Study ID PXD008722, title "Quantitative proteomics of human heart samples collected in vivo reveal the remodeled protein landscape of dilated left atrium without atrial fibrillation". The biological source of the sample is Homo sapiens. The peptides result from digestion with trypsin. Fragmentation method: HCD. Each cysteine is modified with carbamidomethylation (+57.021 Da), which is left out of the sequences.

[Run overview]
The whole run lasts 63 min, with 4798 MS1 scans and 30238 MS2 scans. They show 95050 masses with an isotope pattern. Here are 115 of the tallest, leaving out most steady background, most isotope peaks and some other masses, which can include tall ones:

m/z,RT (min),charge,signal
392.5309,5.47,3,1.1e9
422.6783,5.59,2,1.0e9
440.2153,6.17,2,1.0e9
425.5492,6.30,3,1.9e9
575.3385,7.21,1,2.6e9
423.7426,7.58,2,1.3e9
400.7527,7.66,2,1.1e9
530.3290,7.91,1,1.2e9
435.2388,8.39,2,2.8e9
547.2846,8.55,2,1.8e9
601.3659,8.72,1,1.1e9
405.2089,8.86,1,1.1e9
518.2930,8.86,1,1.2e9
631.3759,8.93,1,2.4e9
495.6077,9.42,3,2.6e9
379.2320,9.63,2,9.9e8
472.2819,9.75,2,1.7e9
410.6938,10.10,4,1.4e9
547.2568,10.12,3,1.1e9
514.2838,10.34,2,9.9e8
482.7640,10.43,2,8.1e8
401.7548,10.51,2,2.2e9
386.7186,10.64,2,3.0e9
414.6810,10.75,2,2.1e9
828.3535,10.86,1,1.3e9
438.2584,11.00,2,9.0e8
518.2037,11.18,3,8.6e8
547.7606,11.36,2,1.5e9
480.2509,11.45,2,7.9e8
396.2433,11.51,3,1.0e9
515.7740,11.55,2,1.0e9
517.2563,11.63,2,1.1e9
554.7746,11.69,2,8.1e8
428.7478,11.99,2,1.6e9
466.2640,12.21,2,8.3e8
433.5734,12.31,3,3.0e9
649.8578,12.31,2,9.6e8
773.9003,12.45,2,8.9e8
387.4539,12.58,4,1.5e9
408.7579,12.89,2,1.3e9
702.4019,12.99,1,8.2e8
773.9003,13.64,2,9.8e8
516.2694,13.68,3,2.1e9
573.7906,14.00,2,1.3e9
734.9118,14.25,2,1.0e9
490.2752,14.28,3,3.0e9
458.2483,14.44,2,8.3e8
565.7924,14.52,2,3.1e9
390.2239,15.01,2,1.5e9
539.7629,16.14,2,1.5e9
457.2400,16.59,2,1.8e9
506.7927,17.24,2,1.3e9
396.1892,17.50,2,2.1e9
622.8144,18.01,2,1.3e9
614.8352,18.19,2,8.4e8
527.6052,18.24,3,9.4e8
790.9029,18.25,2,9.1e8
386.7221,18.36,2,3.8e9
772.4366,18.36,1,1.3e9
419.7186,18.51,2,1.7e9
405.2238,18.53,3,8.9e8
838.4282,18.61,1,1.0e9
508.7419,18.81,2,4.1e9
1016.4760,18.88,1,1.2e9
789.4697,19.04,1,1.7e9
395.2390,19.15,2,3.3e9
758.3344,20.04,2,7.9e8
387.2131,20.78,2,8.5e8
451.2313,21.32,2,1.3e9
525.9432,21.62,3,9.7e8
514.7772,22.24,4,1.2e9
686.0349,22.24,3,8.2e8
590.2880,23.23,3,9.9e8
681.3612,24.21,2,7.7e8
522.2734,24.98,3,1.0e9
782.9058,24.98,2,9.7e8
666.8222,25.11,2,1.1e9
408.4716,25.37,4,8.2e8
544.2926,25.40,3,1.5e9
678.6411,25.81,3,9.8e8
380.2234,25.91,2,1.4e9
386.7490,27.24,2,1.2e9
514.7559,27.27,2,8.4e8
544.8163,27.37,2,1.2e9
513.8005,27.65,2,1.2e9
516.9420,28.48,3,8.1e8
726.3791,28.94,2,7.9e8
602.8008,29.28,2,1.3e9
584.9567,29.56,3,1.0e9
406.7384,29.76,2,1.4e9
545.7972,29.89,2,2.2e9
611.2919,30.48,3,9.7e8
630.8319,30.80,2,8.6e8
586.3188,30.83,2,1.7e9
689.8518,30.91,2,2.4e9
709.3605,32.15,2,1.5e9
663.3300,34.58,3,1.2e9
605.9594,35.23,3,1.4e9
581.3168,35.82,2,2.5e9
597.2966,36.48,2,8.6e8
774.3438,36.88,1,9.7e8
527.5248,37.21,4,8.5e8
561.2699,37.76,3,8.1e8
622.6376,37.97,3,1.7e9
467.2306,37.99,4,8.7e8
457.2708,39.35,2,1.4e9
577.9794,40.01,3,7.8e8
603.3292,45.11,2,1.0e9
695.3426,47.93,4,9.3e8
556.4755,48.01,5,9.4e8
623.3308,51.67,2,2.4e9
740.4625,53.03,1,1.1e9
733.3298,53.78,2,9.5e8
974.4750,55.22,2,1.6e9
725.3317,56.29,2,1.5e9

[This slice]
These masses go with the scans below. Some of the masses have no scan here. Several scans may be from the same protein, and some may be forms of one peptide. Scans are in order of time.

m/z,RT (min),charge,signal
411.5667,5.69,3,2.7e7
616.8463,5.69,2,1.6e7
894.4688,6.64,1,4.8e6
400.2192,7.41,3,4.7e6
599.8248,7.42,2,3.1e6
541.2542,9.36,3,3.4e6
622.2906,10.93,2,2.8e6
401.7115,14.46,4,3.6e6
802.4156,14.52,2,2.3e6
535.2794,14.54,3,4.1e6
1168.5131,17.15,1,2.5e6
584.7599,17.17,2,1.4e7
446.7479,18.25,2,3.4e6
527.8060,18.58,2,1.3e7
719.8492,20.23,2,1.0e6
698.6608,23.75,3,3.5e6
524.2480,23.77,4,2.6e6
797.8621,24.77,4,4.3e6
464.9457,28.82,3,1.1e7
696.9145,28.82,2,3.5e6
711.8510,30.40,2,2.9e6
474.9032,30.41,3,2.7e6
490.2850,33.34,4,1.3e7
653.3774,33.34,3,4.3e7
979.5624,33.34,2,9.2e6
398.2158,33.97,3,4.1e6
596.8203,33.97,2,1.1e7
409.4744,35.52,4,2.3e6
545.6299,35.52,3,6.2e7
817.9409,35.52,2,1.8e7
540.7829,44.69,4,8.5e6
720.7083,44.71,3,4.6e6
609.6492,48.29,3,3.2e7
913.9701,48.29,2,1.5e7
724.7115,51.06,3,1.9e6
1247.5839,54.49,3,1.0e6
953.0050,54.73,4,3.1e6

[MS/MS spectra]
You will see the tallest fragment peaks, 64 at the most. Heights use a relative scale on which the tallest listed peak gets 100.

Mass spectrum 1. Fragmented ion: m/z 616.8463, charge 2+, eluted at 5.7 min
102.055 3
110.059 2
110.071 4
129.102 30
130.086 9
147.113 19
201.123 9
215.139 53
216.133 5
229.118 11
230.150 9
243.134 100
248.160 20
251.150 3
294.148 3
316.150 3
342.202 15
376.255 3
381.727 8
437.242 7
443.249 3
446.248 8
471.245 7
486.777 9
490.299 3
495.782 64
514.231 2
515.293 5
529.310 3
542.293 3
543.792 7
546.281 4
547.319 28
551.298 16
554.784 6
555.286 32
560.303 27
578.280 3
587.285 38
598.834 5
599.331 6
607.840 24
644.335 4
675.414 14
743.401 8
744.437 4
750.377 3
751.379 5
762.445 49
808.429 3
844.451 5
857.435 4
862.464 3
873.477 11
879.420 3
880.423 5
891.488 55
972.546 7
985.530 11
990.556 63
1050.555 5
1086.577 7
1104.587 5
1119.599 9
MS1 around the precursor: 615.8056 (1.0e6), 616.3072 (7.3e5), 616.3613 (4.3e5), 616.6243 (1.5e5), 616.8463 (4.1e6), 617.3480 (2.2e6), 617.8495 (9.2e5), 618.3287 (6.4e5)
Best candidate: LEVESKGNKTK
How sure: secure, 99%
Runners-up: none in contention
Labelled peaks: 243.134 = b2 | 495.782 = y9++ | 990.556 = y9 | 891.488 = y8 | 215.139 = a2 | 762.445 = y7 | 129.102 = y1-H2O | 547.319 = y5 | 560.303 = y10++ | 607.840 = precursor-H2O++ | 248.160 = y2 | 147.113 = y1 | 551.298 = y10-H2O++ | 342.202 = b3 | 675.414 = y6 | 229.118 = int EV | 873.477 = y8-H2O | 985.530 = b9 | 201.123 = int EV-CO | 1119.599 = y10 | 230.150 = y2-H2O | 486.777 = y9-H2O++ | 130.086 = y1-NH3 | 381.727 = y7++ | 446.248 = y8++ | 543.792 = b10++ | 972.546 = y9-H2O | 471.245 = b4 | 437.242 = y8-H2O++ | 1086.577 = b10 | 216.133 = int SK | 857.435 = b8 | 744.437 = y7-H2O | 376.255 = y3 | 490.299 = y4 | 529.310 = y5-H2O | 102.055 = Imm-E | 316.150 = int VES | 443.249 = a4

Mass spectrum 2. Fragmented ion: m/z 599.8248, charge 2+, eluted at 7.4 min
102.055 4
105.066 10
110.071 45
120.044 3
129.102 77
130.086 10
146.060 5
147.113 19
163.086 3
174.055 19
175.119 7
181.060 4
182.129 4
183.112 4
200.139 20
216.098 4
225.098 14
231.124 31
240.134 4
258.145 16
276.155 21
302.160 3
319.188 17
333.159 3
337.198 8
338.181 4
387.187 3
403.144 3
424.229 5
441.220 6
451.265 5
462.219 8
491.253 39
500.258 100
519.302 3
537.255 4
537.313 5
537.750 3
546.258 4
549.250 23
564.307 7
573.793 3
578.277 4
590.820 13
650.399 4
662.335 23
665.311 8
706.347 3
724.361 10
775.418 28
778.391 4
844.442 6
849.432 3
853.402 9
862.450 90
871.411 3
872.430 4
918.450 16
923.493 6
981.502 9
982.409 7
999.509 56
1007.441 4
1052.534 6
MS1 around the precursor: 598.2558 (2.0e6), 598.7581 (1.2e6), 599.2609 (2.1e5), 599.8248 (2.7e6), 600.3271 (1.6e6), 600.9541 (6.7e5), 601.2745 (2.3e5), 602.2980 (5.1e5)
Best candidate: AKHSLLSGEEK
How sure: secure, 99%
Runners-up: none in contention
Labelled peaks: 500.258 = y9++ | 862.450 = y8 | 129.102 = y1-H2O | 999.509 = y9 | 110.071 = Imm-H | 491.253 = y9-H2O++ | 775.418 = y7 | 549.250 = y5 | 662.335 = y6 | 276.155 = y2 | 200.139 = b2 | 147.113 = y1 | 319.188 = b3-H2O | 258.145 = y2-H2O | 225.098 = int HS | 590.820 = precursor-H2O++ | 130.086 = y1-NH3 | 981.502 = y9-H2O | 462.219 = y4 | 337.198 = b3 | 564.307 = y10++ | 1052.534 = b10 | 923.493 = b9 | 844.442 = y8-H2O | 451.265 = int HSLL | 424.229 = b4 | 537.313 = b5 | 182.129 = b2-H2O | 650.399 = b6 | 338.181 = int HSL | 183.112 = b2-NH3 | 102.055 = Imm-E | 387.187 = y3-H2O | 519.302 = b5-H2O | 403.144 = int SGEE

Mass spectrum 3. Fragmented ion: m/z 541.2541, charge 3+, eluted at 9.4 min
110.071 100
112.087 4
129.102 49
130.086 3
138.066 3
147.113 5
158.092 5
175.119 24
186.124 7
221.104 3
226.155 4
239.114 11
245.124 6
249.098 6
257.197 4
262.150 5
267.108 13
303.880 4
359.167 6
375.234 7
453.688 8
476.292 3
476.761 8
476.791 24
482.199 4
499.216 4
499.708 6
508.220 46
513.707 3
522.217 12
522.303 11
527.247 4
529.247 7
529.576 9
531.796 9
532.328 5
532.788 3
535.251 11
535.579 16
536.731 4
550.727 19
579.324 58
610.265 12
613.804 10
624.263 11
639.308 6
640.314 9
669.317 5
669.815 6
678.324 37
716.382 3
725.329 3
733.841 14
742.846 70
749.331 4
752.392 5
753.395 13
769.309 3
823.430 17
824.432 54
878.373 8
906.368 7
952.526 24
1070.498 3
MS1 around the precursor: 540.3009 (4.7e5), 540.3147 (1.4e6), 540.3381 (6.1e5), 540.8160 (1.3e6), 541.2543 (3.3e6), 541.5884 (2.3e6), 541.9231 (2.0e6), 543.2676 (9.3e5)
Best candidate: HEERQD[-18.0106]EHGFISR
How sure: favoured, 80%
Runners-up: HEERQDE[-18.0106]HGFISR [outside chance, 10%]
The peaks do not settle the modification site.
Labelled peaks for the first candidate: 110.071 = Imm-H | 742.846 = y12++ | 579.324 = y5 | 678.324 = y11++ | 175.119 = y1 | 550.727 = b9++ | 535.579 = precursor-NH3+++ | 733.841 = y12-H2O++ | 267.108 = b2 | 522.217 = b8++ | 522.303 = y4 | 239.114 = a2 | 624.263 = b10++ | 535.251 = precursor-H2O+++ | 613.804 = y10++ | 878.373 = a7 | 453.688 = b7++ | 375.234 = y3 | 906.368 = b7 | 249.098 = b2-H2O | 669.815 = y11-NH3++ | 245.124 = y2-NH3 | 669.317 = y11-H2O++ | 262.150 = y2 | 158.092 = y1-NH3 | 112.087 = Imm-R-NH3 | 513.707 = b8-NH3++ | 1070.498 = y9 | 716.382 = y6

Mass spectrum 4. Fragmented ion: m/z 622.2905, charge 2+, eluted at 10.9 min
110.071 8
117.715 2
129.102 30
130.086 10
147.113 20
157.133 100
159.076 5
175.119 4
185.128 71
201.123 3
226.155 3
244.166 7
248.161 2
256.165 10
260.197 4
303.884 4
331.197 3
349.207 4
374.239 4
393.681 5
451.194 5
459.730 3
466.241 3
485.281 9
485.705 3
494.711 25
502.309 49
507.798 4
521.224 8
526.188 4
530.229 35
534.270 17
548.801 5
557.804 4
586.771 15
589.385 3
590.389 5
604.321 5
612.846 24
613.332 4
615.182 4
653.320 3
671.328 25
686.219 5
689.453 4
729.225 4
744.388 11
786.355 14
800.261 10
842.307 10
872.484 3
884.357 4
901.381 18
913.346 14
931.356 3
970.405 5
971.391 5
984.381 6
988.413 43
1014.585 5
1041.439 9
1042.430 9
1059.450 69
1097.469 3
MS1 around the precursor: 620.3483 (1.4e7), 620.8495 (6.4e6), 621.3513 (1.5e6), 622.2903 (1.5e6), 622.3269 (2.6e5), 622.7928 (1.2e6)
Best candidate: ALASDDHCNLK
How sure: secure, 99%
Runners-up: none in contention
Labelled peaks: 157.133 = a2 | 185.128 = b2 | 1059.450 = y9 | 988.413 = y8 | 530.229 = y9++ | 129.102 = y1-H2O | 671.328 = y5 | 494.711 = y8++ | 147.113 = y1 | 901.381 = y7 | 534.270 = y4 | 586.771 = y10++ | 786.355 = y6 | 130.086 = y1-NH3 | 256.165 = b3 | 1041.439 = y9-H2O | 1042.430 = y9-NH3 | 110.071 = Imm-H | 521.224 = y9-H2O++ | 984.381 = b9 | 451.194 = y7++ | 971.391 = y8-NH3 | 393.681 = y6++ | 970.405 = y8-H2O | 159.076 = int AS | 260.197 = y2 | 374.239 = y3 | 884.357 = y7-NH3 | 485.705 = y8-H2O++ | 1097.469 = b10

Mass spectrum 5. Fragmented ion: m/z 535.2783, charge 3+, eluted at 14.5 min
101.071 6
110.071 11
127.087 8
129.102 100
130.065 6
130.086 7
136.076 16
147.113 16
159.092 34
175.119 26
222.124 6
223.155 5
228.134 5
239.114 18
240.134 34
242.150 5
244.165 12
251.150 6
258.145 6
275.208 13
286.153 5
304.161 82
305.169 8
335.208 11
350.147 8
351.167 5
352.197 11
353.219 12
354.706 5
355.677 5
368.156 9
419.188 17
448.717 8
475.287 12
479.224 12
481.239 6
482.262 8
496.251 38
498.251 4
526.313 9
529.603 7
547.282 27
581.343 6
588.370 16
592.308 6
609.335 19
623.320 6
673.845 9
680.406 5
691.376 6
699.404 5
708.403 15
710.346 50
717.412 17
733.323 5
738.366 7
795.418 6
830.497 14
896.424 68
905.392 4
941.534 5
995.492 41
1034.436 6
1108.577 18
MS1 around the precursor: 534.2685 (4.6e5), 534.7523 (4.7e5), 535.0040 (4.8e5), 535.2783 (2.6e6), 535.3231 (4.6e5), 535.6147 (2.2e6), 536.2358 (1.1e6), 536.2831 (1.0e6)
Best candidate: KETHIVWYKDER
How sure: secure, 99%
Runners-up: none in contention
Labelled peaks: 304.161 = y2 | 896.424 = y6 | 710.346 = y5 | 995.492 = y7 | 496.251 = b4 | 240.134 = b2-H2O | 159.092 = Imm-W | 547.282 = y4 | 175.119 = y1 | 609.335 = b5 | 1108.577 = y8 | 239.114 = int TH | 419.188 = y3 | 136.076 = Imm-Y | 708.403 = b6 | 479.224 = b4-NH3 | 352.197 = int THI | 110.071 = Imm-H | 368.156 = int ETH | 673.845 = y10++ | 305.169 = b5++ | 350.147 = int WY | 448.717 = y6++ | 529.603 = precursor-NH3+++ | 738.366 = y11++ | 258.145 = b2 | 691.376 = b6-NH3 | 592.308 = b5-NH3 | 623.320 = y9++ | 581.343 = a5 | 481.239 = int ETHI | 251.150 = int HI | 223.155 = int HI-CO | 680.406 = a6 | 286.153 = y2-H2O | 354.706 = b6++ | 355.677 = y5++ | 498.251 = y7++

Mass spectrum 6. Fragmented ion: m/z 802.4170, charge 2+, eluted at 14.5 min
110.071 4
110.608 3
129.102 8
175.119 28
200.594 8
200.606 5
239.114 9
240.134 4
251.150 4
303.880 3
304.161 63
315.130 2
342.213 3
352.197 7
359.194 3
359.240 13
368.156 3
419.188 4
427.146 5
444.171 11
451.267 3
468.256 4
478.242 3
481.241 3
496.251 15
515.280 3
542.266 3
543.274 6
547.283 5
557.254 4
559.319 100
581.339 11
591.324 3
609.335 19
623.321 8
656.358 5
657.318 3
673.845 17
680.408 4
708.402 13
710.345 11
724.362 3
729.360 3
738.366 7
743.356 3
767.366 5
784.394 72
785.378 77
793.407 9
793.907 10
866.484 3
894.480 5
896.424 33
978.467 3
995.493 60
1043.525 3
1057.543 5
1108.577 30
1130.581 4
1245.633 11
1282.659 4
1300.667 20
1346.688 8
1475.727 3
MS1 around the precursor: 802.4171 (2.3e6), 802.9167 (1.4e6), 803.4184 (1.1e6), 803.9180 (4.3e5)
The same neutral mass as scan 5, in a different charge state and at about the same time. Recurring here: that scan's y4, y5, y6, y7, y8, y9++, y10++ and y11++.
Best candidate: KETHIVWYKDER
How sure: secure, 99%
Runners-up: none in contention
Labelled peaks: 304.161 = y2 | 995.493 = y7 | 896.424 = y6 | 1108.577 = y8 | 175.119 = y1 | 1300.667 = b10 | 609.335 = b5 | 673.845 = y10++ | 496.251 = b4 | 708.402 = b6 | 1245.633 = y9 | 581.339 = a5 | 710.345 = y5 | 793.907 = precursor-NH3++ | 239.114 = int TH | 793.407 = precursor-H2O++ | 1346.688 = y10 | 623.321 = y9++ | 352.197 = int THI | 738.366 = y11++ | 1057.543 = b8 | 894.480 = b7 | 547.283 = y4 | 110.071 = Imm-H | 468.256 = a4 | 680.408 = a6 | 240.134 = b2-H2O | 1282.659 = b10-H2O | 251.150 = int HI | 419.188 = y3 | 1475.727 = y11 | 359.194 = b3 | 368.156 = int ETH | 478.242 = b4-H2O | 481.241 = int ETHI | 591.324 = b5-H2O | 729.360 = y11-H2O++ | 866.484 = a7 | 978.467 = y7-NH3 | 451.267 = int THIV

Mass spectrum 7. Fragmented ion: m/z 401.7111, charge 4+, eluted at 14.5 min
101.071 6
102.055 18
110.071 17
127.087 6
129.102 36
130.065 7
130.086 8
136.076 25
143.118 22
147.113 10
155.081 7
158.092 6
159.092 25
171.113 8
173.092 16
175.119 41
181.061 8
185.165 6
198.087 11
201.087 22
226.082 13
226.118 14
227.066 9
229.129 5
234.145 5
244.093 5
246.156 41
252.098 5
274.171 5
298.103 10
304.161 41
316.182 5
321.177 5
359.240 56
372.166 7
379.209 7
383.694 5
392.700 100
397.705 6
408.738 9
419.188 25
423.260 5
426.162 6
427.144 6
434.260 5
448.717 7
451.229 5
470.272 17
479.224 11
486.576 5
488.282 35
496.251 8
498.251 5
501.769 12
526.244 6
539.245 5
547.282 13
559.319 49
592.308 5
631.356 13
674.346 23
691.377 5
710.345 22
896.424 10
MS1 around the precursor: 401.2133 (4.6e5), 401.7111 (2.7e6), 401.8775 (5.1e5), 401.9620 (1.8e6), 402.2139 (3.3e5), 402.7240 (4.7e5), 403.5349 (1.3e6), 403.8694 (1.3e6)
The same neutral mass as scan 5, in a different charge state and at about the same time. The peaks in common include that scan's y1, y2, y3, y4, y5, y6, y6++ and y7++.
Best candidate: KETHIVWYKDER
How sure: secure, 99%
Runners-up: none in contention
Labelled peaks: 304.161 = y2 | 175.119 = y1 | 136.076 = Imm-Y | 419.188 = y3 | 159.092 = Imm-W | 710.345 = y5 | 102.055 = Imm-E | 110.071 = Imm-H | 547.282 = y4 | 479.224 = b4-NH3 | 896.424 = y6 | 496.251 = b4 | 448.717 = y6++ | 158.092 = y1-NH3 | 691.377 = b6-NH3 | 498.251 = y7++ | 592.308 = b5-NH3

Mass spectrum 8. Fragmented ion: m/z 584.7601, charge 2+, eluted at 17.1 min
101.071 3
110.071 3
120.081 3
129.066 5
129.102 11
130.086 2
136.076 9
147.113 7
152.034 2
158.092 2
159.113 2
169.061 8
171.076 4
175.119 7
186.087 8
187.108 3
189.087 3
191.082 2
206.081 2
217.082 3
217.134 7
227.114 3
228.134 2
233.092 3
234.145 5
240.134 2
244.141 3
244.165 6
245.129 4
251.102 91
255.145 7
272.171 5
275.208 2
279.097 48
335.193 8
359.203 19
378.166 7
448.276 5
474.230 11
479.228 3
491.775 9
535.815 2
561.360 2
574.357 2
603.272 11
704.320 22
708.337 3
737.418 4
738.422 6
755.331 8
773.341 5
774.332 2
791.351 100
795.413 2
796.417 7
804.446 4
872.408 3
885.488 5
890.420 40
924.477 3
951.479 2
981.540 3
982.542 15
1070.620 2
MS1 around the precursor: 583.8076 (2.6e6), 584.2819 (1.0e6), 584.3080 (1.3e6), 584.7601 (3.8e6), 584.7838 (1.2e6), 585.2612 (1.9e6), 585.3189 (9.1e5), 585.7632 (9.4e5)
Best candidate: DYVSTEDSPR
How sure: secure, 99%
Runners-up: none in contention
Labelled peaks: 791.351 = y7 | 251.102 = a2 | 279.097 = b2 | 890.420 = y8 | 704.320 = y6 | 359.203 = y3 | 474.230 = y4 | 603.272 = y5 | 136.076 = Imm-Y | 175.119 = y1 | 255.145 = y2-NH3 | 378.166 = b3 | 272.171 = y2 | 773.341 = y7-H2O | 171.076 = int ST-H2O | 187.108 = int VS | 189.087 = int ST | 872.408 = y8-H2O | 158.092 = y1-NH3 | 159.113 = int VS-CO | 774.332 = y7-NH3

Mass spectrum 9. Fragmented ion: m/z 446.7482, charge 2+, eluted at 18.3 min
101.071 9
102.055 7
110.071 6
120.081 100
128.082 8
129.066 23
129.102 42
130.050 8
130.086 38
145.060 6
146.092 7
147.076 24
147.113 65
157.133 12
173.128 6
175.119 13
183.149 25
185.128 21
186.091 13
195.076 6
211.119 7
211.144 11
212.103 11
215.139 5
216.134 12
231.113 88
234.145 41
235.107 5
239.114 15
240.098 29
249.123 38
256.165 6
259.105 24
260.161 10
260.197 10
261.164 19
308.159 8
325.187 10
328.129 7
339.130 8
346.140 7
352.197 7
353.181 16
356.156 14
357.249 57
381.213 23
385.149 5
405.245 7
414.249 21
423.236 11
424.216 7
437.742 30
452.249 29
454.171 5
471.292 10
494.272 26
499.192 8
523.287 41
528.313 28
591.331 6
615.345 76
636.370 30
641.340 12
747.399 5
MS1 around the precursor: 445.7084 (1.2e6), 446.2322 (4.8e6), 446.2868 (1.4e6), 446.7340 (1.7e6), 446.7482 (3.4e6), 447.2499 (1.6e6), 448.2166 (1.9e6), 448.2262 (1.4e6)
Best candidate: QQLAAFSK
How sure: secure, 99%
Runners-up: none in contention
Labelled peaks: 120.081 = Imm-F | 147.113 = y1 | 129.102 = y1-H2O | 523.287 = y5 | 234.145 = y2 | 130.086 = y1-NH3 | 437.742 = precursor-H2O++ | 636.370 = y6 | 452.249 = y4 | 240.098 = b2-NH3 | 494.272 = b5-H2O | 381.213 = y3 | 185.128 = int LA | 353.181 = b3-NH3 | 239.114 = b2-H2O | 157.133 = int LA-CO | 641.340 = b6-H2O | 216.134 = y2-H2O | 423.236 = b4-H2O | 101.071 = a1 | 352.197 = b3-H2O | 424.216 = b4-NH3 | 256.165 = int LAA | 235.107 = int FS | 747.399 = y7-NH3
Looks chimeric with: EFSGNPIK, 2+, precursor 446.23. Ions: 260.197 = y2 | 357.249 = y3 | 471.292 = y4 | 528.313 = y5 | 615.345 = y6

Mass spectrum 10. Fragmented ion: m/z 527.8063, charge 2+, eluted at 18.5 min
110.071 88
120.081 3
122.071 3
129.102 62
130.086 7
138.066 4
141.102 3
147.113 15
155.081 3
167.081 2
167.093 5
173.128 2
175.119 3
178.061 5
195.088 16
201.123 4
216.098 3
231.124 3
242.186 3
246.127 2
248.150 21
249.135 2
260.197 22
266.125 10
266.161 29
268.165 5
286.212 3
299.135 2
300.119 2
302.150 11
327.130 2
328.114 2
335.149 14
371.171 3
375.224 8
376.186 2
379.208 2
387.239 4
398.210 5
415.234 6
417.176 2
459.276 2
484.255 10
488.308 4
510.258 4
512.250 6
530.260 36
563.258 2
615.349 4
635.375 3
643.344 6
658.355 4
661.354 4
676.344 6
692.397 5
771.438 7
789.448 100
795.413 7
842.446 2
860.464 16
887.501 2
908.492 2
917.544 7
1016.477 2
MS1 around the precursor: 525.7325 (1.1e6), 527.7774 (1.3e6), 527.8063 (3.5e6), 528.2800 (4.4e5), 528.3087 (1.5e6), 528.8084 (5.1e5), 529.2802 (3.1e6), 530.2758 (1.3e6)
Best candidate: HKPGFLDLK
How sure: secure, 99%
Runners-up: none in contention
Labelled peaks: 789.448 = y7 | 110.071 = Imm-H | 129.102 = y1-H2O | 530.260 = int PGFLD | 266.161 = b2 | 260.197 = y2 | 248.150 = b2-H2O | 147.113 = y1 | 302.150 = int PGF | 375.224 = y3 | 771.438 = y7-H2O | 130.086 = y1-NH3 | 795.413 = b7 | 917.544 = y8 | 643.344 = int PGFLDL | 415.234 = int PGFL | 398.210 = b7++ | 692.397 = y6 | 488.308 = y4 | 155.081 = int PG | 120.081 = Imm-F | 635.375 = y5 | 242.186 = y2-H2O | 249.135 = b2-NH3 | 459.276 = y8++ | 376.186 = int FLD | 908.492 = b8

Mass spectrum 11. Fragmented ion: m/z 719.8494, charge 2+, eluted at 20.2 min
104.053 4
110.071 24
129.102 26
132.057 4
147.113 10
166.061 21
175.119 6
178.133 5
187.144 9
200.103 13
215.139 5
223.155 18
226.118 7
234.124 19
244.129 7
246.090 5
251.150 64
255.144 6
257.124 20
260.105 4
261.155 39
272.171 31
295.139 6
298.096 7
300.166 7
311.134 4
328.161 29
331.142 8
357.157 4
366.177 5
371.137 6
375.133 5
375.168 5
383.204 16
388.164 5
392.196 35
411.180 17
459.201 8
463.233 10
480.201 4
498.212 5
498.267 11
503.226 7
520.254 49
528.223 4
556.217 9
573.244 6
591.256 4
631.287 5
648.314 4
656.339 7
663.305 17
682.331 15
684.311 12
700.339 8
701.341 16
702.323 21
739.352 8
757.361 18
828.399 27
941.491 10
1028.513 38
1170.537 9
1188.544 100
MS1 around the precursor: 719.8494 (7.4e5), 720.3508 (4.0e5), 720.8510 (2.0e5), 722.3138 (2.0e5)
Best candidate: LHCSIAGW[+15.9949]PEPR
How sure: favoured, 75%
Runners-up: none in contention
Labelled peaks: 1188.544 = y10 | 251.150 = b2 | 1028.513 = y9 | 272.171 = y2 | 828.399 = y7 | 110.071 = Imm-H | 757.361 = y6 | 223.155 = a2 | 411.180 = b3 | 663.305 = y11++ | 383.204 = y3-H2O | 682.331 = b6 | 498.267 = y4 | 941.491 = y8 | 1170.537 = y10-H2O | 331.142 = int AGW[+15.9949] | 700.339 = y5 | 739.352 = b7 | 298.096 = int HC | 175.119 = y1 | 255.144 = y2-NH3 | 498.212 = b4 | 480.201 = b4-H2O | 357.157 = int GW[+15.9949]P

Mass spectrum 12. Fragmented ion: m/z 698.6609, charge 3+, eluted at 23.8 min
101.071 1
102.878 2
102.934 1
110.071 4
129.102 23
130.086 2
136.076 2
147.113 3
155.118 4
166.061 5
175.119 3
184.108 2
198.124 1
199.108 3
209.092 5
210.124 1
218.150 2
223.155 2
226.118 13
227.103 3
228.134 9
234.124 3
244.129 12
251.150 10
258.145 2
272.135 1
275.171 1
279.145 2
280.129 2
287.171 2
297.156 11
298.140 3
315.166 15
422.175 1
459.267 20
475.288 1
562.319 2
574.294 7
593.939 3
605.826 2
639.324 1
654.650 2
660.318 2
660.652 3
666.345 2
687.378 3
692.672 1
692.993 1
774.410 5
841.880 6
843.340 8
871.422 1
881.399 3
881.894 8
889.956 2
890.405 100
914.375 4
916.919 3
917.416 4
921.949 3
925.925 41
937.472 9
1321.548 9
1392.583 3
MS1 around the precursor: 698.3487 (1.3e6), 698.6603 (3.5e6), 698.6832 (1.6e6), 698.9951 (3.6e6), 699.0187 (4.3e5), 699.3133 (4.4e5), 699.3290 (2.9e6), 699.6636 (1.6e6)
Best candidate: DKAPGQRECDYSIDGINR
How sure: secure, 99%
Runners-up: none in contention
Labelled peaks: 890.405 = y15++ | 925.925 = y16++ | 459.267 = y4 | 315.166 = b3 | 226.118 = b2-H2O | 244.129 = b2 | 297.156 = b3-H2O | 937.472 = y8 | 228.134 = int IN | 881.894 = y15-NH3++ | 574.294 = y5 | 841.880 = y14++ | 774.410 = y7 | 917.416 = y16-NH3++ | 593.939 = y15+++ | 175.119 = y1 | 881.399 = y15-H2O++ | 660.652 = y17+++ iso1 | 687.378 = y6 | 298.140 = b3-NH3 | 916.919 = y16-H2O++ | 227.103 = b2-NH3 | 287.171 = a3 | 660.318 = y17+++ | 136.076 = Imm-Y | 272.135 = y2-NH3 | 101.071 = Imm-Q

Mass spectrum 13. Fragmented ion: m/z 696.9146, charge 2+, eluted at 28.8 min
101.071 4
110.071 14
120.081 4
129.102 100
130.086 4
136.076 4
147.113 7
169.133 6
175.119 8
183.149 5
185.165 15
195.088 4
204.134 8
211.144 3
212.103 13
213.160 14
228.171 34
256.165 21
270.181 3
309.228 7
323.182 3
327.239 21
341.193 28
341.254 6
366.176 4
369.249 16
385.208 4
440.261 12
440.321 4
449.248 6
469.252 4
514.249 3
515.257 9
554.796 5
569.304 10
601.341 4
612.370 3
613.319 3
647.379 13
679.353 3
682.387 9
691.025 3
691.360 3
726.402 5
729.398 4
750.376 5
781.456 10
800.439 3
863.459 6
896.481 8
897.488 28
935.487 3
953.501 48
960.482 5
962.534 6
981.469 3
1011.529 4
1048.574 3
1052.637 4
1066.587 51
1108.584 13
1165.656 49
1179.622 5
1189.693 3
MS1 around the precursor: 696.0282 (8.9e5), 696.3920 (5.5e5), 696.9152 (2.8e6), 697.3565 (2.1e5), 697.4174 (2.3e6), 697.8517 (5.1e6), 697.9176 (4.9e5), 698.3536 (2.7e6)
Best candidate: VKVLGDVIEVHGK
How sure: secure, 99%
Runners-up: none in contention
Labelled peaks: 129.102 = y1-H2O | 1066.587 = y10 | 1165.656 = y11 | 953.501 = y9 | 228.171 = b2 | 341.193 = y3 | 327.239 = b3 | 185.165 = int VL-CO | 213.160 = int VL | 110.071 = Imm-H | 647.379 = y12++ | 440.261 = y4 | 781.456 = y7 | 569.304 = y5 | 682.387 = y6 | 204.134 = y2 | 896.481 = y8 | 309.228 = b3-H2O | 147.113 = y1 | 341.254 = int KVL | 195.088 = int HG | 440.321 = b4 | 366.176 = int EVH | 130.086 = y1-NH3 | 385.208 = int VLGD | 1052.637 = b10 | 1189.693 = b11 | 323.182 = y3-H2O | 1048.574 = y10-H2O | 612.370 = b6 | 270.181 = int VLG | 935.487 = y9-H2O | 211.144 = b2-NH3

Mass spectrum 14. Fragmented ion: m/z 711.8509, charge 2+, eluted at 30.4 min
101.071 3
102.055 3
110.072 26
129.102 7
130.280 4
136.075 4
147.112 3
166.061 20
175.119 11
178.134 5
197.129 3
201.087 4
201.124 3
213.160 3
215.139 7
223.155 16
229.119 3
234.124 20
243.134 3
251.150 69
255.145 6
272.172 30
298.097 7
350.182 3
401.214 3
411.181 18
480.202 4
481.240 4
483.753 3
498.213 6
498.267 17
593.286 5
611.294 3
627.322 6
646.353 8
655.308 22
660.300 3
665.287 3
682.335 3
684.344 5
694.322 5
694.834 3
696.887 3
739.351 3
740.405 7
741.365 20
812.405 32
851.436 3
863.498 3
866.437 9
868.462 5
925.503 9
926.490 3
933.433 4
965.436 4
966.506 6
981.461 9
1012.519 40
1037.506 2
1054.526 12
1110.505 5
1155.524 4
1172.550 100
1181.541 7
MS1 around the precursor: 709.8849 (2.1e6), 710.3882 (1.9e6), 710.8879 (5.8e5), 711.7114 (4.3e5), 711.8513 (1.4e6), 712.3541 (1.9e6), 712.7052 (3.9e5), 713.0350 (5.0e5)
Best candidate: LHCSIAGWPEPR
How sure: secure, 99%
Runners-up: none in contention
Labelled peaks: 1172.550 = y10 | 251.150 = b2 | 1012.519 = y9 | 812.405 = y7 | 272.172 = y2 | 110.072 = Imm-H | 655.308 = y11++ | 741.365 = y6 | 411.181 = b3 | 498.267 = y4 | 223.155 = a2 | 175.119 = y1 | 298.097 = int HC | 255.145 = y2-NH3 | 498.213 = b4 | 684.344 = y5 | 593.286 = b5-H2O | 481.240 = y4-NH3 | 480.202 = b4-H2O | 1155.524 = y10-NH3 | 682.335 = b6 | 611.294 = b5 | 201.124 = int SI | 739.351 = b7 | 102.055 = Imm-E | 401.214 = y3
Looks chimeric with: ELAEDGYSGVEVR, 2+, precursor 712.34. Ions: 243.134 = b2 | 646.353 = y6 | 866.437 = y8 | 981.461 = y9 | 1110.505 = y10 | 1181.541 = y11

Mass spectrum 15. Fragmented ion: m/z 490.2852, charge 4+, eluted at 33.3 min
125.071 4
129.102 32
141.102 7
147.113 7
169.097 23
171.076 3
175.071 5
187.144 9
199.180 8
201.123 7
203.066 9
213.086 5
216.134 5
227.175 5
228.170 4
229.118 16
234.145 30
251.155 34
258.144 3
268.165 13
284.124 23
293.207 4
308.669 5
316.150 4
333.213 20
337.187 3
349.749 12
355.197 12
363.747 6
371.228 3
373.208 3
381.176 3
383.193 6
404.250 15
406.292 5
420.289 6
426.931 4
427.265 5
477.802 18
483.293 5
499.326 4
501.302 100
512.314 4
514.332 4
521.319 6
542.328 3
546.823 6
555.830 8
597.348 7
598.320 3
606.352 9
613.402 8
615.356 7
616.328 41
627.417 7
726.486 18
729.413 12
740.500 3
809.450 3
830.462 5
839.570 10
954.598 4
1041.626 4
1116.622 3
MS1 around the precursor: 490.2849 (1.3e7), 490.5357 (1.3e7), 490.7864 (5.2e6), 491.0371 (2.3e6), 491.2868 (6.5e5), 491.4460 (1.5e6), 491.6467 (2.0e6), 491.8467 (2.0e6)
Best candidate: VKKGSLLIDSSTIDPAVSK
How sure: secure, 99%
Runners-up: none in contention
Labelled peaks: 501.302 = y5 | 616.328 = y6 | 251.155 = y5++ | 129.102 = y1-H2O | 234.145 = y2 | 169.097 = int PA | 284.124 = int DPA | 333.213 = y3 | 477.802 = b9++ | 726.486 = b7 | 229.118 = int ID | 404.250 = y4 | 268.165 = int PAV | 729.413 = y7 | 355.197 = int PAVS | 839.570 = b8 | 606.352 = b12-H2O++ | 203.066 = int DS | 199.180 = int LL-CO | 613.402 = b6 | 555.830 = b11-H2O++ | 201.123 = int SL | 147.113 = y1 | 141.102 = int PA-CO | 615.356 = b12++ | 383.193 = int DPAV | 521.319 = b10++ | 363.747 = b7++ | 420.289 = b8++ | 227.175 = int LL | 216.134 = y2-H2O | 308.669 = y6++ | 213.086 = int DP | 830.462 = y8 | 483.293 = b5-NH3 | 175.071 = int SS | 316.150 = int IDS | 228.170 = b2 | 1041.626 = b10 | 512.314 = b10-H2O++ | 954.598 = b9 | 258.144 = int GSL | 371.228 = int GSLL | 598.320 = y6-H2O

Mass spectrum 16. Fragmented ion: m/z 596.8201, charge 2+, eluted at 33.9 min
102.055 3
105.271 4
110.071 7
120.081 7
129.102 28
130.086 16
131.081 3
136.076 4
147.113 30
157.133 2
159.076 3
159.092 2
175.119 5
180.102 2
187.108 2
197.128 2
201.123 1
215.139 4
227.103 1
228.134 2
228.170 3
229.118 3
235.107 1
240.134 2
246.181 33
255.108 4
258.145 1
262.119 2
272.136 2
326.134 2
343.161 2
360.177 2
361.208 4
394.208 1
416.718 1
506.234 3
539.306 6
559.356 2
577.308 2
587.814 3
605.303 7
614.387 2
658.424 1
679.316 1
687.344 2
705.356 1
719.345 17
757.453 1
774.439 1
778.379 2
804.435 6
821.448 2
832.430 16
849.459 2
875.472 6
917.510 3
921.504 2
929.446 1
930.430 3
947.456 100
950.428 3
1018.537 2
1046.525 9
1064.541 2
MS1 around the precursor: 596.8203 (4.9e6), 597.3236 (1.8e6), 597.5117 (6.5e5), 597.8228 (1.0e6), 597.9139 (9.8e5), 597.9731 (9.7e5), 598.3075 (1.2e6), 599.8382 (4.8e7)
Best candidate: DRFSVNLDVK
How sure: secure, 99%
Runners-up: none in contention
Labelled peaks: 947.456 = b8 | 246.181 = y2 | 147.113 = y1 | 129.102 = y1-H2O | 719.345 = b6 | 130.086 = y1-NH3 | 832.430 = b7 | 1046.525 = b9 | 120.081 = Imm-F | 605.303 = b5 | 539.306 = y9++ | 804.435 = a7 | 361.208 = y3 | 255.108 = b2-NH3 | 587.814 = precursor-H2O++ | 228.170 = y2-H2O | 930.430 = b8-NH3 | 506.234 = b4 | 229.118 = int LD | 360.177 = b6++ | 921.504 = y8 | 272.136 = b2 | 187.108 = int SV | 343.161 = int NLD | 228.134 = int NL | 577.308 = a5 | 1018.537 = a9 | 774.439 = y7 | 929.446 = b8-H2O | 416.718 = b7++ | 235.107 = int FS | 201.123 = int LD-CO

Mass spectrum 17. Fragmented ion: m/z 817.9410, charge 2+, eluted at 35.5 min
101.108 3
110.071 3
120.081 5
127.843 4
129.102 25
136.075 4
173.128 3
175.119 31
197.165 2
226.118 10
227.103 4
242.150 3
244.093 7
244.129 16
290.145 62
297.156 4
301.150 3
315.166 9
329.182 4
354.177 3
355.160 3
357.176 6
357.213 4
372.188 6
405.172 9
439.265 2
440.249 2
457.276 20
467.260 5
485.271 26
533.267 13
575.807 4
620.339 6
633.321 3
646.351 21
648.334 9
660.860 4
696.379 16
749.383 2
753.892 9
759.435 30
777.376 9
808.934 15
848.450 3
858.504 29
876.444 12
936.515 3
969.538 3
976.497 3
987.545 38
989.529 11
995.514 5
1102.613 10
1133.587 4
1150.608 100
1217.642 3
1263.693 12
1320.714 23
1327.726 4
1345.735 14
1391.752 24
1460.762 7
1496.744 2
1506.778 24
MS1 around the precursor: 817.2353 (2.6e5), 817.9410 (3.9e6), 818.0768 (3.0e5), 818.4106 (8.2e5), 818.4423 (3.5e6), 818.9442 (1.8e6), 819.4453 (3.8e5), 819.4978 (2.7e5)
Best candidate: KDAGIYEVILKDDR
How sure: secure, 99%
Runners-up: none in contention
Labelled peaks: 1150.608 = y9 | 290.145 = y2 | 987.545 = y8 | 175.119 = y1 | 759.435 = y6 | 858.504 = y7 | 485.271 = b5 | 1391.752 = y12 | 1506.778 = y13 | 1320.714 = y11 | 646.351 = y5 | 457.276 = a5 | 696.379 = y12++ | 244.129 = b2 | 808.934 = precursor-H2O++ | 1345.735 = b12 | 533.267 = y4 | 876.444 = b8 | 1263.693 = y10 | 989.529 = b9 | 1102.613 = b10 | 226.118 = b2-H2O | 405.172 = y3 | 777.376 = b7 | 315.166 = b3 | 753.892 = y13++ | 648.334 = b6 | 1460.762 = b13 | 244.093 = int DAG | 357.176 = int DAGI | 372.188 = b4 | 620.339 = a6 | 467.260 = b5-H2O | 297.156 = b3-H2O | 1327.726 = b12-H2O | 136.075 = Imm-Y | 660.860 = y11++ | 227.103 = b2-NH3 | 357.213 = int LKD | 1133.587 = y9-NH3 | 575.807 = y9++ | 101.108 = a1 | 355.160 = b4-NH3 | 848.450 = a8 | 242.150 = int AGI | 969.538 = y8-H2O | 354.177 = b4-H2O | 749.383 = a7

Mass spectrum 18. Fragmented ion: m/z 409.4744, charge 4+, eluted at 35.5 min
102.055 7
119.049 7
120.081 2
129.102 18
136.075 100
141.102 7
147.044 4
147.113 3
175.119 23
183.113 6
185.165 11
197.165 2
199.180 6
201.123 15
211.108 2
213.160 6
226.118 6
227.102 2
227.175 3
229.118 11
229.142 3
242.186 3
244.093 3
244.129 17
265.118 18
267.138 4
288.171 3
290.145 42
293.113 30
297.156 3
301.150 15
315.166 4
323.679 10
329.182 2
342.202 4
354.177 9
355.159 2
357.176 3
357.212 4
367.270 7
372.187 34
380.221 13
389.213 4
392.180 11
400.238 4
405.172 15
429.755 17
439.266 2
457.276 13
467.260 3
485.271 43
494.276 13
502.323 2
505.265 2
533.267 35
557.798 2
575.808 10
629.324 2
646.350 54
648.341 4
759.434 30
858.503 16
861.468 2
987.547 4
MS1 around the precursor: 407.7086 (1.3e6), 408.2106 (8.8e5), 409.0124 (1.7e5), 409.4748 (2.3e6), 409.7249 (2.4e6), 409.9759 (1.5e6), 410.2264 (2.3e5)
The same neutral mass as scan 17, in a different charge state and at about the same time. The peaks in common include scan 17's y2, y3, y4, y5, y6, y7, y8 and y9++.
Best candidate: KDAGIYEVILKDDR
How sure: secure, 99%
Runners-up: none in contention
Labelled peaks: 136.075 = Imm-Y | 646.350 = y5 | 485.271 = b5 | 290.145 = y2 | 533.267 = y4 | 372.187 = b4 | 759.434 = y6 | 293.113 = int YE | 175.119 = y1 | 265.118 = int YE-CO | 244.129 = b2 | 429.755 = y7++ | 858.503 = y7 | 405.172 = y3 | 201.123 = int EV-CO | 380.221 = y6++ | 494.276 = y8++ | 457.276 = a5 | 392.180 = int YEV | 229.118 = int EV | 185.165 = int VI-CO | 575.808 = y9++ | 323.679 = y5++ | 354.177 = b4-H2O | 102.055 = Imm-E | 226.118 = b2-H2O | 199.180 = int IL-CO | 213.160 = int VI | 315.166 = b3 | 357.212 = int LKD | 987.547 = y8 | 267.138 = y4++ | 342.202 = int EVI | 297.156 = b3-H2O | 244.093 = int DAG | 467.260 = b5-H2O | 227.175 = int IL | 242.186 = int LK | 357.176 = int DAGI | 629.324 = y5-NH3 | 227.102 = b2-NH3 | 505.265 = int IYEV | 211.108 = int EV-H2O | 355.159 = b4-NH3

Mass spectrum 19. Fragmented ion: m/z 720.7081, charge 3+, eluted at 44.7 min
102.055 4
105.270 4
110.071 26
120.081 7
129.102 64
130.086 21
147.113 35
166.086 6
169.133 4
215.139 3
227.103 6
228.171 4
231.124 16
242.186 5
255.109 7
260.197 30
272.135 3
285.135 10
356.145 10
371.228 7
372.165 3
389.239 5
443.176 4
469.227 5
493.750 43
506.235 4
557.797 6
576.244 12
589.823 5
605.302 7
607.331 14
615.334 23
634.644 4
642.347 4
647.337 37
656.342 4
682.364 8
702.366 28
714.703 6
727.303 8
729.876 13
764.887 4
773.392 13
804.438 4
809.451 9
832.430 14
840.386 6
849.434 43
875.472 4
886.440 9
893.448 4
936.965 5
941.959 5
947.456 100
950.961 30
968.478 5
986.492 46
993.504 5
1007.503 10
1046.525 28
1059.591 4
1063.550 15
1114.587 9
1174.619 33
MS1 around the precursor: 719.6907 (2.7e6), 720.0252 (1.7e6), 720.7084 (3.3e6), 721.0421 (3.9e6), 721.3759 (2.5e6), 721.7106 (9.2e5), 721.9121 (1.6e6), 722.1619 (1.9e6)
Compared with scan 16, this peptide measures about 967.48 Da heavier. Shared peaks include scan 16's b2, b4, b5, b7, b8, b9 and y1.
Best candidate: DRFSVNLDVKHFSPEELK
How sure: secure, 99%
Runners-up: none in contention
Labelled peaks: 947.456 = b8 | 129.102 = y1-H2O | 986.492 = y8 | 849.434 = y7 | 493.750 = y8++ | 647.337 = b11-H2O++ | 147.113 = y1 | 1174.619 = b10 | 260.197 = y2 | 950.961 = b16++ | 702.366 = y6 | 1046.525 = b9 | 110.071 = Imm-H | 615.334 = y5 | 130.086 = y1-NH3 | 607.331 = y10++ | 832.430 = b7 | 773.392 = b13++ | 729.876 = b12++ | 1007.503 = b17++ | 285.135 = int HF | 356.145 = int PEE | 1114.587 = y9 | 886.440 = b15++ | 682.364 = y17+++ | 371.228 = y3-H2O | 120.081 = Imm-F | 255.109 = b2-NH3 | 605.302 = b5 | 557.797 = y9++ | 714.703 = precursor-H2O+++ | 227.103 = int PE | 941.959 = b16-H2O++ | 968.478 = y8-H2O | 389.239 = y3 | 469.227 = int PEEL | 242.186 = y2-H2O | 656.342 = b11++ | 443.176 = int SPEE | 804.438 = a7 | 102.055 = Imm-E | 506.235 = b4 | 228.171 = int VK | 272.135 = b2 | 372.165 = int HFS

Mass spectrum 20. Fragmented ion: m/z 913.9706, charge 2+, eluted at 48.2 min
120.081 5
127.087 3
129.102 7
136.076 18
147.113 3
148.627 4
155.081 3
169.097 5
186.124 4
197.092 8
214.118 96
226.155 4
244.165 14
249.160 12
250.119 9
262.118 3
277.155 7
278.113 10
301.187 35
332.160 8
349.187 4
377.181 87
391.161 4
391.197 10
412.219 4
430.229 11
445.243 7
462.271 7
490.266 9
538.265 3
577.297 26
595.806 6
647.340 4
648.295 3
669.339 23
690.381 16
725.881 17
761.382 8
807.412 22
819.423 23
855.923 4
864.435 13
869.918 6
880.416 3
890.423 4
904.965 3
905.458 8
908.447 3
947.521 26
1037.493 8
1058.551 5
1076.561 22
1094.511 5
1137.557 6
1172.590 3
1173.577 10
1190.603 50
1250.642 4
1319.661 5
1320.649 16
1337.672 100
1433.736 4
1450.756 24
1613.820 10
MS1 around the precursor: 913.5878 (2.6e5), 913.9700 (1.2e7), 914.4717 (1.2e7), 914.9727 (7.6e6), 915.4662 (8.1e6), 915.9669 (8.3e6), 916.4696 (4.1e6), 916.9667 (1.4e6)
Best candidate: VNYIFNEKEIFEGPK
How sure: secure, 99%
Runners-up: none in contention
Labelled peaks: 1337.672 = y11 | 214.118 = b2 | 377.181 = b3 | 1190.603 = y10 | 301.187 = y3 | 947.521 = y8 | 577.297 = y5 | 1450.756 = y12 | 819.423 = y7 | 669.339 = y11++ | 807.412 = y13++ | 1076.561 = y9 | 136.076 = Imm-Y | 725.881 = y12++ | 690.381 = y6 | 1320.649 = y11-NH3 | 244.165 = y2 | 864.435 = y14++ | 249.160 = int YI-CO | 430.229 = y4 | 1173.577 = y10-NH3 | 1613.820 = y13 | 391.197 = int NYI | 278.113 = int NY | 490.266 = b4 | 250.119 = int NY-CO | 905.458 = precursor-NH3++ | 197.092 = b2-NH3 | 277.155 = int YI | 129.102 = y1-H2O | 462.271 = a4 | 595.806 = y10++ | 1137.557 = b9 | 120.081 = Imm-F | 1319.661 = y11-H2O | 1058.551 = y9-H2O | 349.187 = a3 | 226.155 = y2-H2O | 186.124 = a2 | 412.219 = y4-H2O | 855.923 = y14-NH3++ | 1433.736 = y12-NH3 | 391.161 = int FNE | 1250.642 = b10 | 904.965 = precursor-H2O++ | 147.113 = y1 | 262.118 = int FN | 538.265 = int NYIF | 1172.590 = y10-H2O | 127.087 = int GP-CO | 880.416 = b7 | 155.081 = int GP

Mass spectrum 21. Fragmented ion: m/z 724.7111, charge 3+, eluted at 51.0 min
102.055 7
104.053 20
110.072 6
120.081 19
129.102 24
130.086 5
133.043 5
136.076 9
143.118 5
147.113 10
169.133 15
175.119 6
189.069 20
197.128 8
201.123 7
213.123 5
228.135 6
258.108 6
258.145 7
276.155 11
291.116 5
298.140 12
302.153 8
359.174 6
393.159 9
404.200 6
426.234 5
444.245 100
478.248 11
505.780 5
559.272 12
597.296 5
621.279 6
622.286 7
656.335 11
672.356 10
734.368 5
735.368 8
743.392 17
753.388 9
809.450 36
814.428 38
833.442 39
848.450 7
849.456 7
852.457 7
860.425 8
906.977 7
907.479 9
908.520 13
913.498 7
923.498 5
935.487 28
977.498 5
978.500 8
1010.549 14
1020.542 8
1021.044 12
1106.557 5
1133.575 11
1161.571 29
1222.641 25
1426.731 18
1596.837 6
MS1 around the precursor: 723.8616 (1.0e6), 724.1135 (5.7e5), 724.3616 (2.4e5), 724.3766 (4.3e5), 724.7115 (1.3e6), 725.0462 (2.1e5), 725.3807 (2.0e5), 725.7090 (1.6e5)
Best candidate: MGIGFPSRVSEPVAALDPAEK selected as M+1
How sure: secure, 99%
Runners-up: none in contention
Labelled peaks: 444.245 = y4 | 833.442 = y16++ | 814.428 = y8 | 1161.571 = b11 | 935.487 = y18++ | 129.102 = y1-H2O | 189.069 = b2 | 104.053 = Imm-M | 120.081 = Imm-F | 743.392 = y7 | 169.133 = int PV-CO | 1010.549 = y10 | 1021.044 = y20++ iso1 | 298.140 = int PAE | 559.272 = y5 | 276.155 = y2 | 1133.575 = a11 | 656.335 = int PSRVSE | 672.356 = y6 | 147.113 = y1 | 907.479 = y17++ iso1 | 197.128 = int PV | 302.153 = b3 | 1020.542 = y20++ | 102.055 = Imm-E | 906.977 = y17++ | 258.145 = y2-H2O | 913.498 = y9 | 228.135 = int GIG | 359.174 = b4 | 130.086 = y1-NH3 | 505.780 = y10++ | 426.234 = y4-H2O

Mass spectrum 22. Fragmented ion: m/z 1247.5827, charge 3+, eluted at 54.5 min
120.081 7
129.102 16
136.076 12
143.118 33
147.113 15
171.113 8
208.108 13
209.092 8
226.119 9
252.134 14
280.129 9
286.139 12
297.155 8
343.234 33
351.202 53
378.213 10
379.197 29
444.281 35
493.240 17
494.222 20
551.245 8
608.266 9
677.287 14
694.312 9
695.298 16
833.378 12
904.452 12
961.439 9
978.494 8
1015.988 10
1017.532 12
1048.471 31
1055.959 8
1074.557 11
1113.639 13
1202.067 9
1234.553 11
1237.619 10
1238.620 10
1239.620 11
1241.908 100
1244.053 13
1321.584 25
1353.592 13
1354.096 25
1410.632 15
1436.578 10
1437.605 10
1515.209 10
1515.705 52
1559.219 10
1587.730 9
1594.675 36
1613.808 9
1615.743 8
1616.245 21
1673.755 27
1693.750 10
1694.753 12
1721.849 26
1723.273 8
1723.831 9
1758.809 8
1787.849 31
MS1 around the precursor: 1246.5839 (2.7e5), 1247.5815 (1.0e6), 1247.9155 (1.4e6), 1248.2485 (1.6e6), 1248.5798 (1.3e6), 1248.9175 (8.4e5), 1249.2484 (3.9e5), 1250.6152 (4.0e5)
Best candidate: QPAVDGGSPILGYFIDKCEVGTDSWSQCNDTPVK
How sure: probable, 90%
Runners-up: none in contention
Labelled peaks: 1241.908 = precursor-NH3+++ | 1594.675 = y14 | 444.281 = y4 | 143.118 = int AV-CO | 343.234 = y3 | 1048.471 = y9 | 379.197 = b4-NH3 | 1354.096 = y23++ iso1 | 1321.584 = y11 | 1616.245 = y29++ iso1 | 494.222 = b5-NH3 | 493.240 = b5-H2O | 695.298 = b8-NH3 | 129.102 = y1-H2O | 147.113 = y1 | 208.108 = b2-H2O | 1353.592 = y23++ | 833.378 = y7 | 136.076 = Imm-Y | 1017.532 = b11-H2O | 904.452 = b10-H2O | 286.139 = int AVD | 1694.753 = y15 iso1 | 1074.557 = b12-H2O | 1239.620 = b13-H2O iso2 | 1234.553 = y10 | 1238.620 = b13-H2O iso1 | 1015.988 = b19-NH3++ | 1693.750 = y15 | 1237.619 = b13-H2O | 378.213 = b4-H2O | 1515.209 = y26++ | 280.129 = b3-NH3 | 1202.067 = b23-NH3++ | 226.119 = b2 | 608.266 = b7-NH3 | 961.439 = y8 | 694.312 = b8-H2O | 1055.959 = y18++ | 1615.743 = y29++ | 171.113 = int AV | 551.245 = b6-NH3 | 297.155 = b3 | 209.092 = b2-NH3 | 120.081 = Imm-F

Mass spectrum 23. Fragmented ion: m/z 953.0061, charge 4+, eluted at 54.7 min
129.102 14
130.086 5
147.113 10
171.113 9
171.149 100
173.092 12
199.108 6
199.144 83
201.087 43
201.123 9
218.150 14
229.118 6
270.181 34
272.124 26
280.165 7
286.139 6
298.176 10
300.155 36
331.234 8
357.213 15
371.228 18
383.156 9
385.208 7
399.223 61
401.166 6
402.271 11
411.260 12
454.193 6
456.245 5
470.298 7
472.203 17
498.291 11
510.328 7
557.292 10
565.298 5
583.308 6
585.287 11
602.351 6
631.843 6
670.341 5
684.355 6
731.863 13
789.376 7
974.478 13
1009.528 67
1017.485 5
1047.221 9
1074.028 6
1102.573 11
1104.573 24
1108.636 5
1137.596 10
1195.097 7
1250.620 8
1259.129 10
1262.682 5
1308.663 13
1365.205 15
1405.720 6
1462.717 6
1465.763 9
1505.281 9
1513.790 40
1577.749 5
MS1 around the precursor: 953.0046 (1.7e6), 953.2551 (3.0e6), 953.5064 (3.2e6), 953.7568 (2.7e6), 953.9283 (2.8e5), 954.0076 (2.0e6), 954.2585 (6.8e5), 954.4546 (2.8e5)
Best candidate: VVAEVGDIPTVLVQNKIDLLDDSCIKNEEAEALAK
How sure: secure, 99%
Runners-up: none in contention
Labelled peaks: 171.149 = a2 | 199.144 = b2 | 1009.528 = y27+++ | 399.223 = b4 | 201.087 = int AE | 1513.790 = y27++ | 300.155 = int VAE | 270.181 = b3 | 272.124 = int VGD | 1104.573 = y30+++ | 371.228 = a4 | 357.213 = int KID | 1365.205 = y24++ | 218.150 = y2 | 129.102 = y1-H2O | 1308.663 = y23++ | 731.863 = y13++ | 974.478 = y9 | 411.260 = int IPTV | 173.092 = int AE-CO | 402.271 = y4 | 498.291 = b5 | 1102.573 = y10 | 1137.596 = y31+++ | 147.113 = y1 | 298.176 = int PTV | 1259.129 = y22++ | 201.123 = y2-NH3 | 1047.221 = y28+++ | 171.113 = int VA | 1505.281 = y27-NH3++ | 1250.620 = y22-NH3++ | 331.234 = y3 | 385.208 = int VGDI | 510.328 = int PTVLV | 789.376 = y14++ | 280.165 = int PTV-H2O | 1195.097 = y21++ | 470.298 = a5 | 229.118 = int EV | 1462.717 = y13 | 1074.028 = y19++ | 286.139 = int EVG | 1405.720 = y25-H2O++ | 602.351 = y6 | 401.166 = int EVGD | 199.108 = int PT | 1017.485 = y18++ | 1577.749 = y14 | 670.341 = b7 | 130.086 = y1-NH3

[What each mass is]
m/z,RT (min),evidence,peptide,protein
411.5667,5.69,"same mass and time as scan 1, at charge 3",LEVESKGNKTK,MYOM1
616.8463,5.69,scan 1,LEVESKGNKTK,MYOM1
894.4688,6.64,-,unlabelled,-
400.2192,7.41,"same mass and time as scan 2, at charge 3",AKHSLLSGEEK,MYOM1
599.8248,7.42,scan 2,AKHSLLSGEEK,MYOM1
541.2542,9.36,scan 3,HEERQD[-18.0106]EHGFISR (site uncertain),CRYAB
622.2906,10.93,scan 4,ALASDDHCNLK,MYOM1
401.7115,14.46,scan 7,KETHIVWYKDER,MYOM1
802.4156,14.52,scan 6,KETHIVWYKDER,MYOM1
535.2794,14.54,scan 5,KETHIVWYKDER,MYOM1
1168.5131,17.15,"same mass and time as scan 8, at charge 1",DYVSTEDSPR,MYOM1
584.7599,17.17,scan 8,DYVSTEDSPR,MYOM1
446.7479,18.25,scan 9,QQLAAFSK,TLN2
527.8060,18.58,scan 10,HKPGFLDLK,TLN2
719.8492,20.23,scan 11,LHCSIAGW[+15.9949]PEPR (uncertain),"MYOM1, if the peptide is right"
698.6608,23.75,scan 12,DKAPGQRECDYSIDGINR,TLN2
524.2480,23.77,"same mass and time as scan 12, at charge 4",DKAPGQRECDYSIDGINR,TLN2
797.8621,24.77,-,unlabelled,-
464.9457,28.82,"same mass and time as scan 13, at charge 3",VKVLGDVIEVHGK,CRYAB
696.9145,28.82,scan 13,VKVLGDVIEVHGK,CRYAB
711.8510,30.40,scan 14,LHCSIAGWPEPR,MYOM1
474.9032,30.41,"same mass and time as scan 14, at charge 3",LHCSIAGWPEPR,MYOM1
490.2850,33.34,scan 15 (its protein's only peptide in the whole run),VKKGSLLIDSSTIDPAVSK,HIBADH (rests on one peptide)
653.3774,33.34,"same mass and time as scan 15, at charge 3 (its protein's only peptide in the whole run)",VKKGSLLIDSSTIDPAVSK,HIBADH (rests on one peptide)
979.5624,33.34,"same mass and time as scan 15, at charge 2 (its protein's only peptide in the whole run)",VKKGSLLIDSSTIDPAVSK,HIBADH (rests on one peptide)
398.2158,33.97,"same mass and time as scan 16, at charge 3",DRFSVNLDVK,CRYAB
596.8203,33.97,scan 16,DRFSVNLDVK,CRYAB
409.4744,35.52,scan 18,KDAGIYEVILKDDR,MYOM1
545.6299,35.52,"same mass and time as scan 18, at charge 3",KDAGIYEVILKDDR,MYOM1
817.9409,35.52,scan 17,KDAGIYEVILKDDR,MYOM1
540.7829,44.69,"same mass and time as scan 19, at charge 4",DRFSVNLDVKHFSPEELK,CRYAB
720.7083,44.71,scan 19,DRFSVNLDVKHFSPEELK,CRYAB
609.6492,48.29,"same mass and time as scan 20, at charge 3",VNYIFNEKEIFEGPK,MYOM1
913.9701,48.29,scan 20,VNYIFNEKEIFEGPK,MYOM1
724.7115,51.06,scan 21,MGIGFPSRVSEPVAALDPAEK selected as M+1,MYOM1
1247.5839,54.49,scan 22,QPAVDGGSPILGYFIDKCEVGTDSWSQCNDTPVK,MYOM1
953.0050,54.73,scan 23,VVAEVGDIPTVLVQNKIDLLDDSCIKNEEAEALAK,RAB23

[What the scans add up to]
- Scans 1, 2, 4, 5, 6, 7, 8, 14, 17, 18, 20, 21 and 22: 10 peptides of Myomesin-1 (MYOM1, P52179). These scans cover residues 119-129, 296-307, 532-565, 590-610, 1174-1194, 1275-1289, 1385-1396, 1421-1434 and 1612-1622 of its 1685 residues. Scan 11 may belong here too.
- Scans 3, 13, 16 and 19: 4 peptides of Alpha-crystallin B chain (CRYAB, P02511). These scans cover residues 73-116 of its 175 residues.
- Scans 9, 10 and 12: 3 peptides of Talin-2 (TLN2, Q9Y4G6). These scans cover residues 257-265, 1655-1672 and 2268-2275 of its 2542 residues.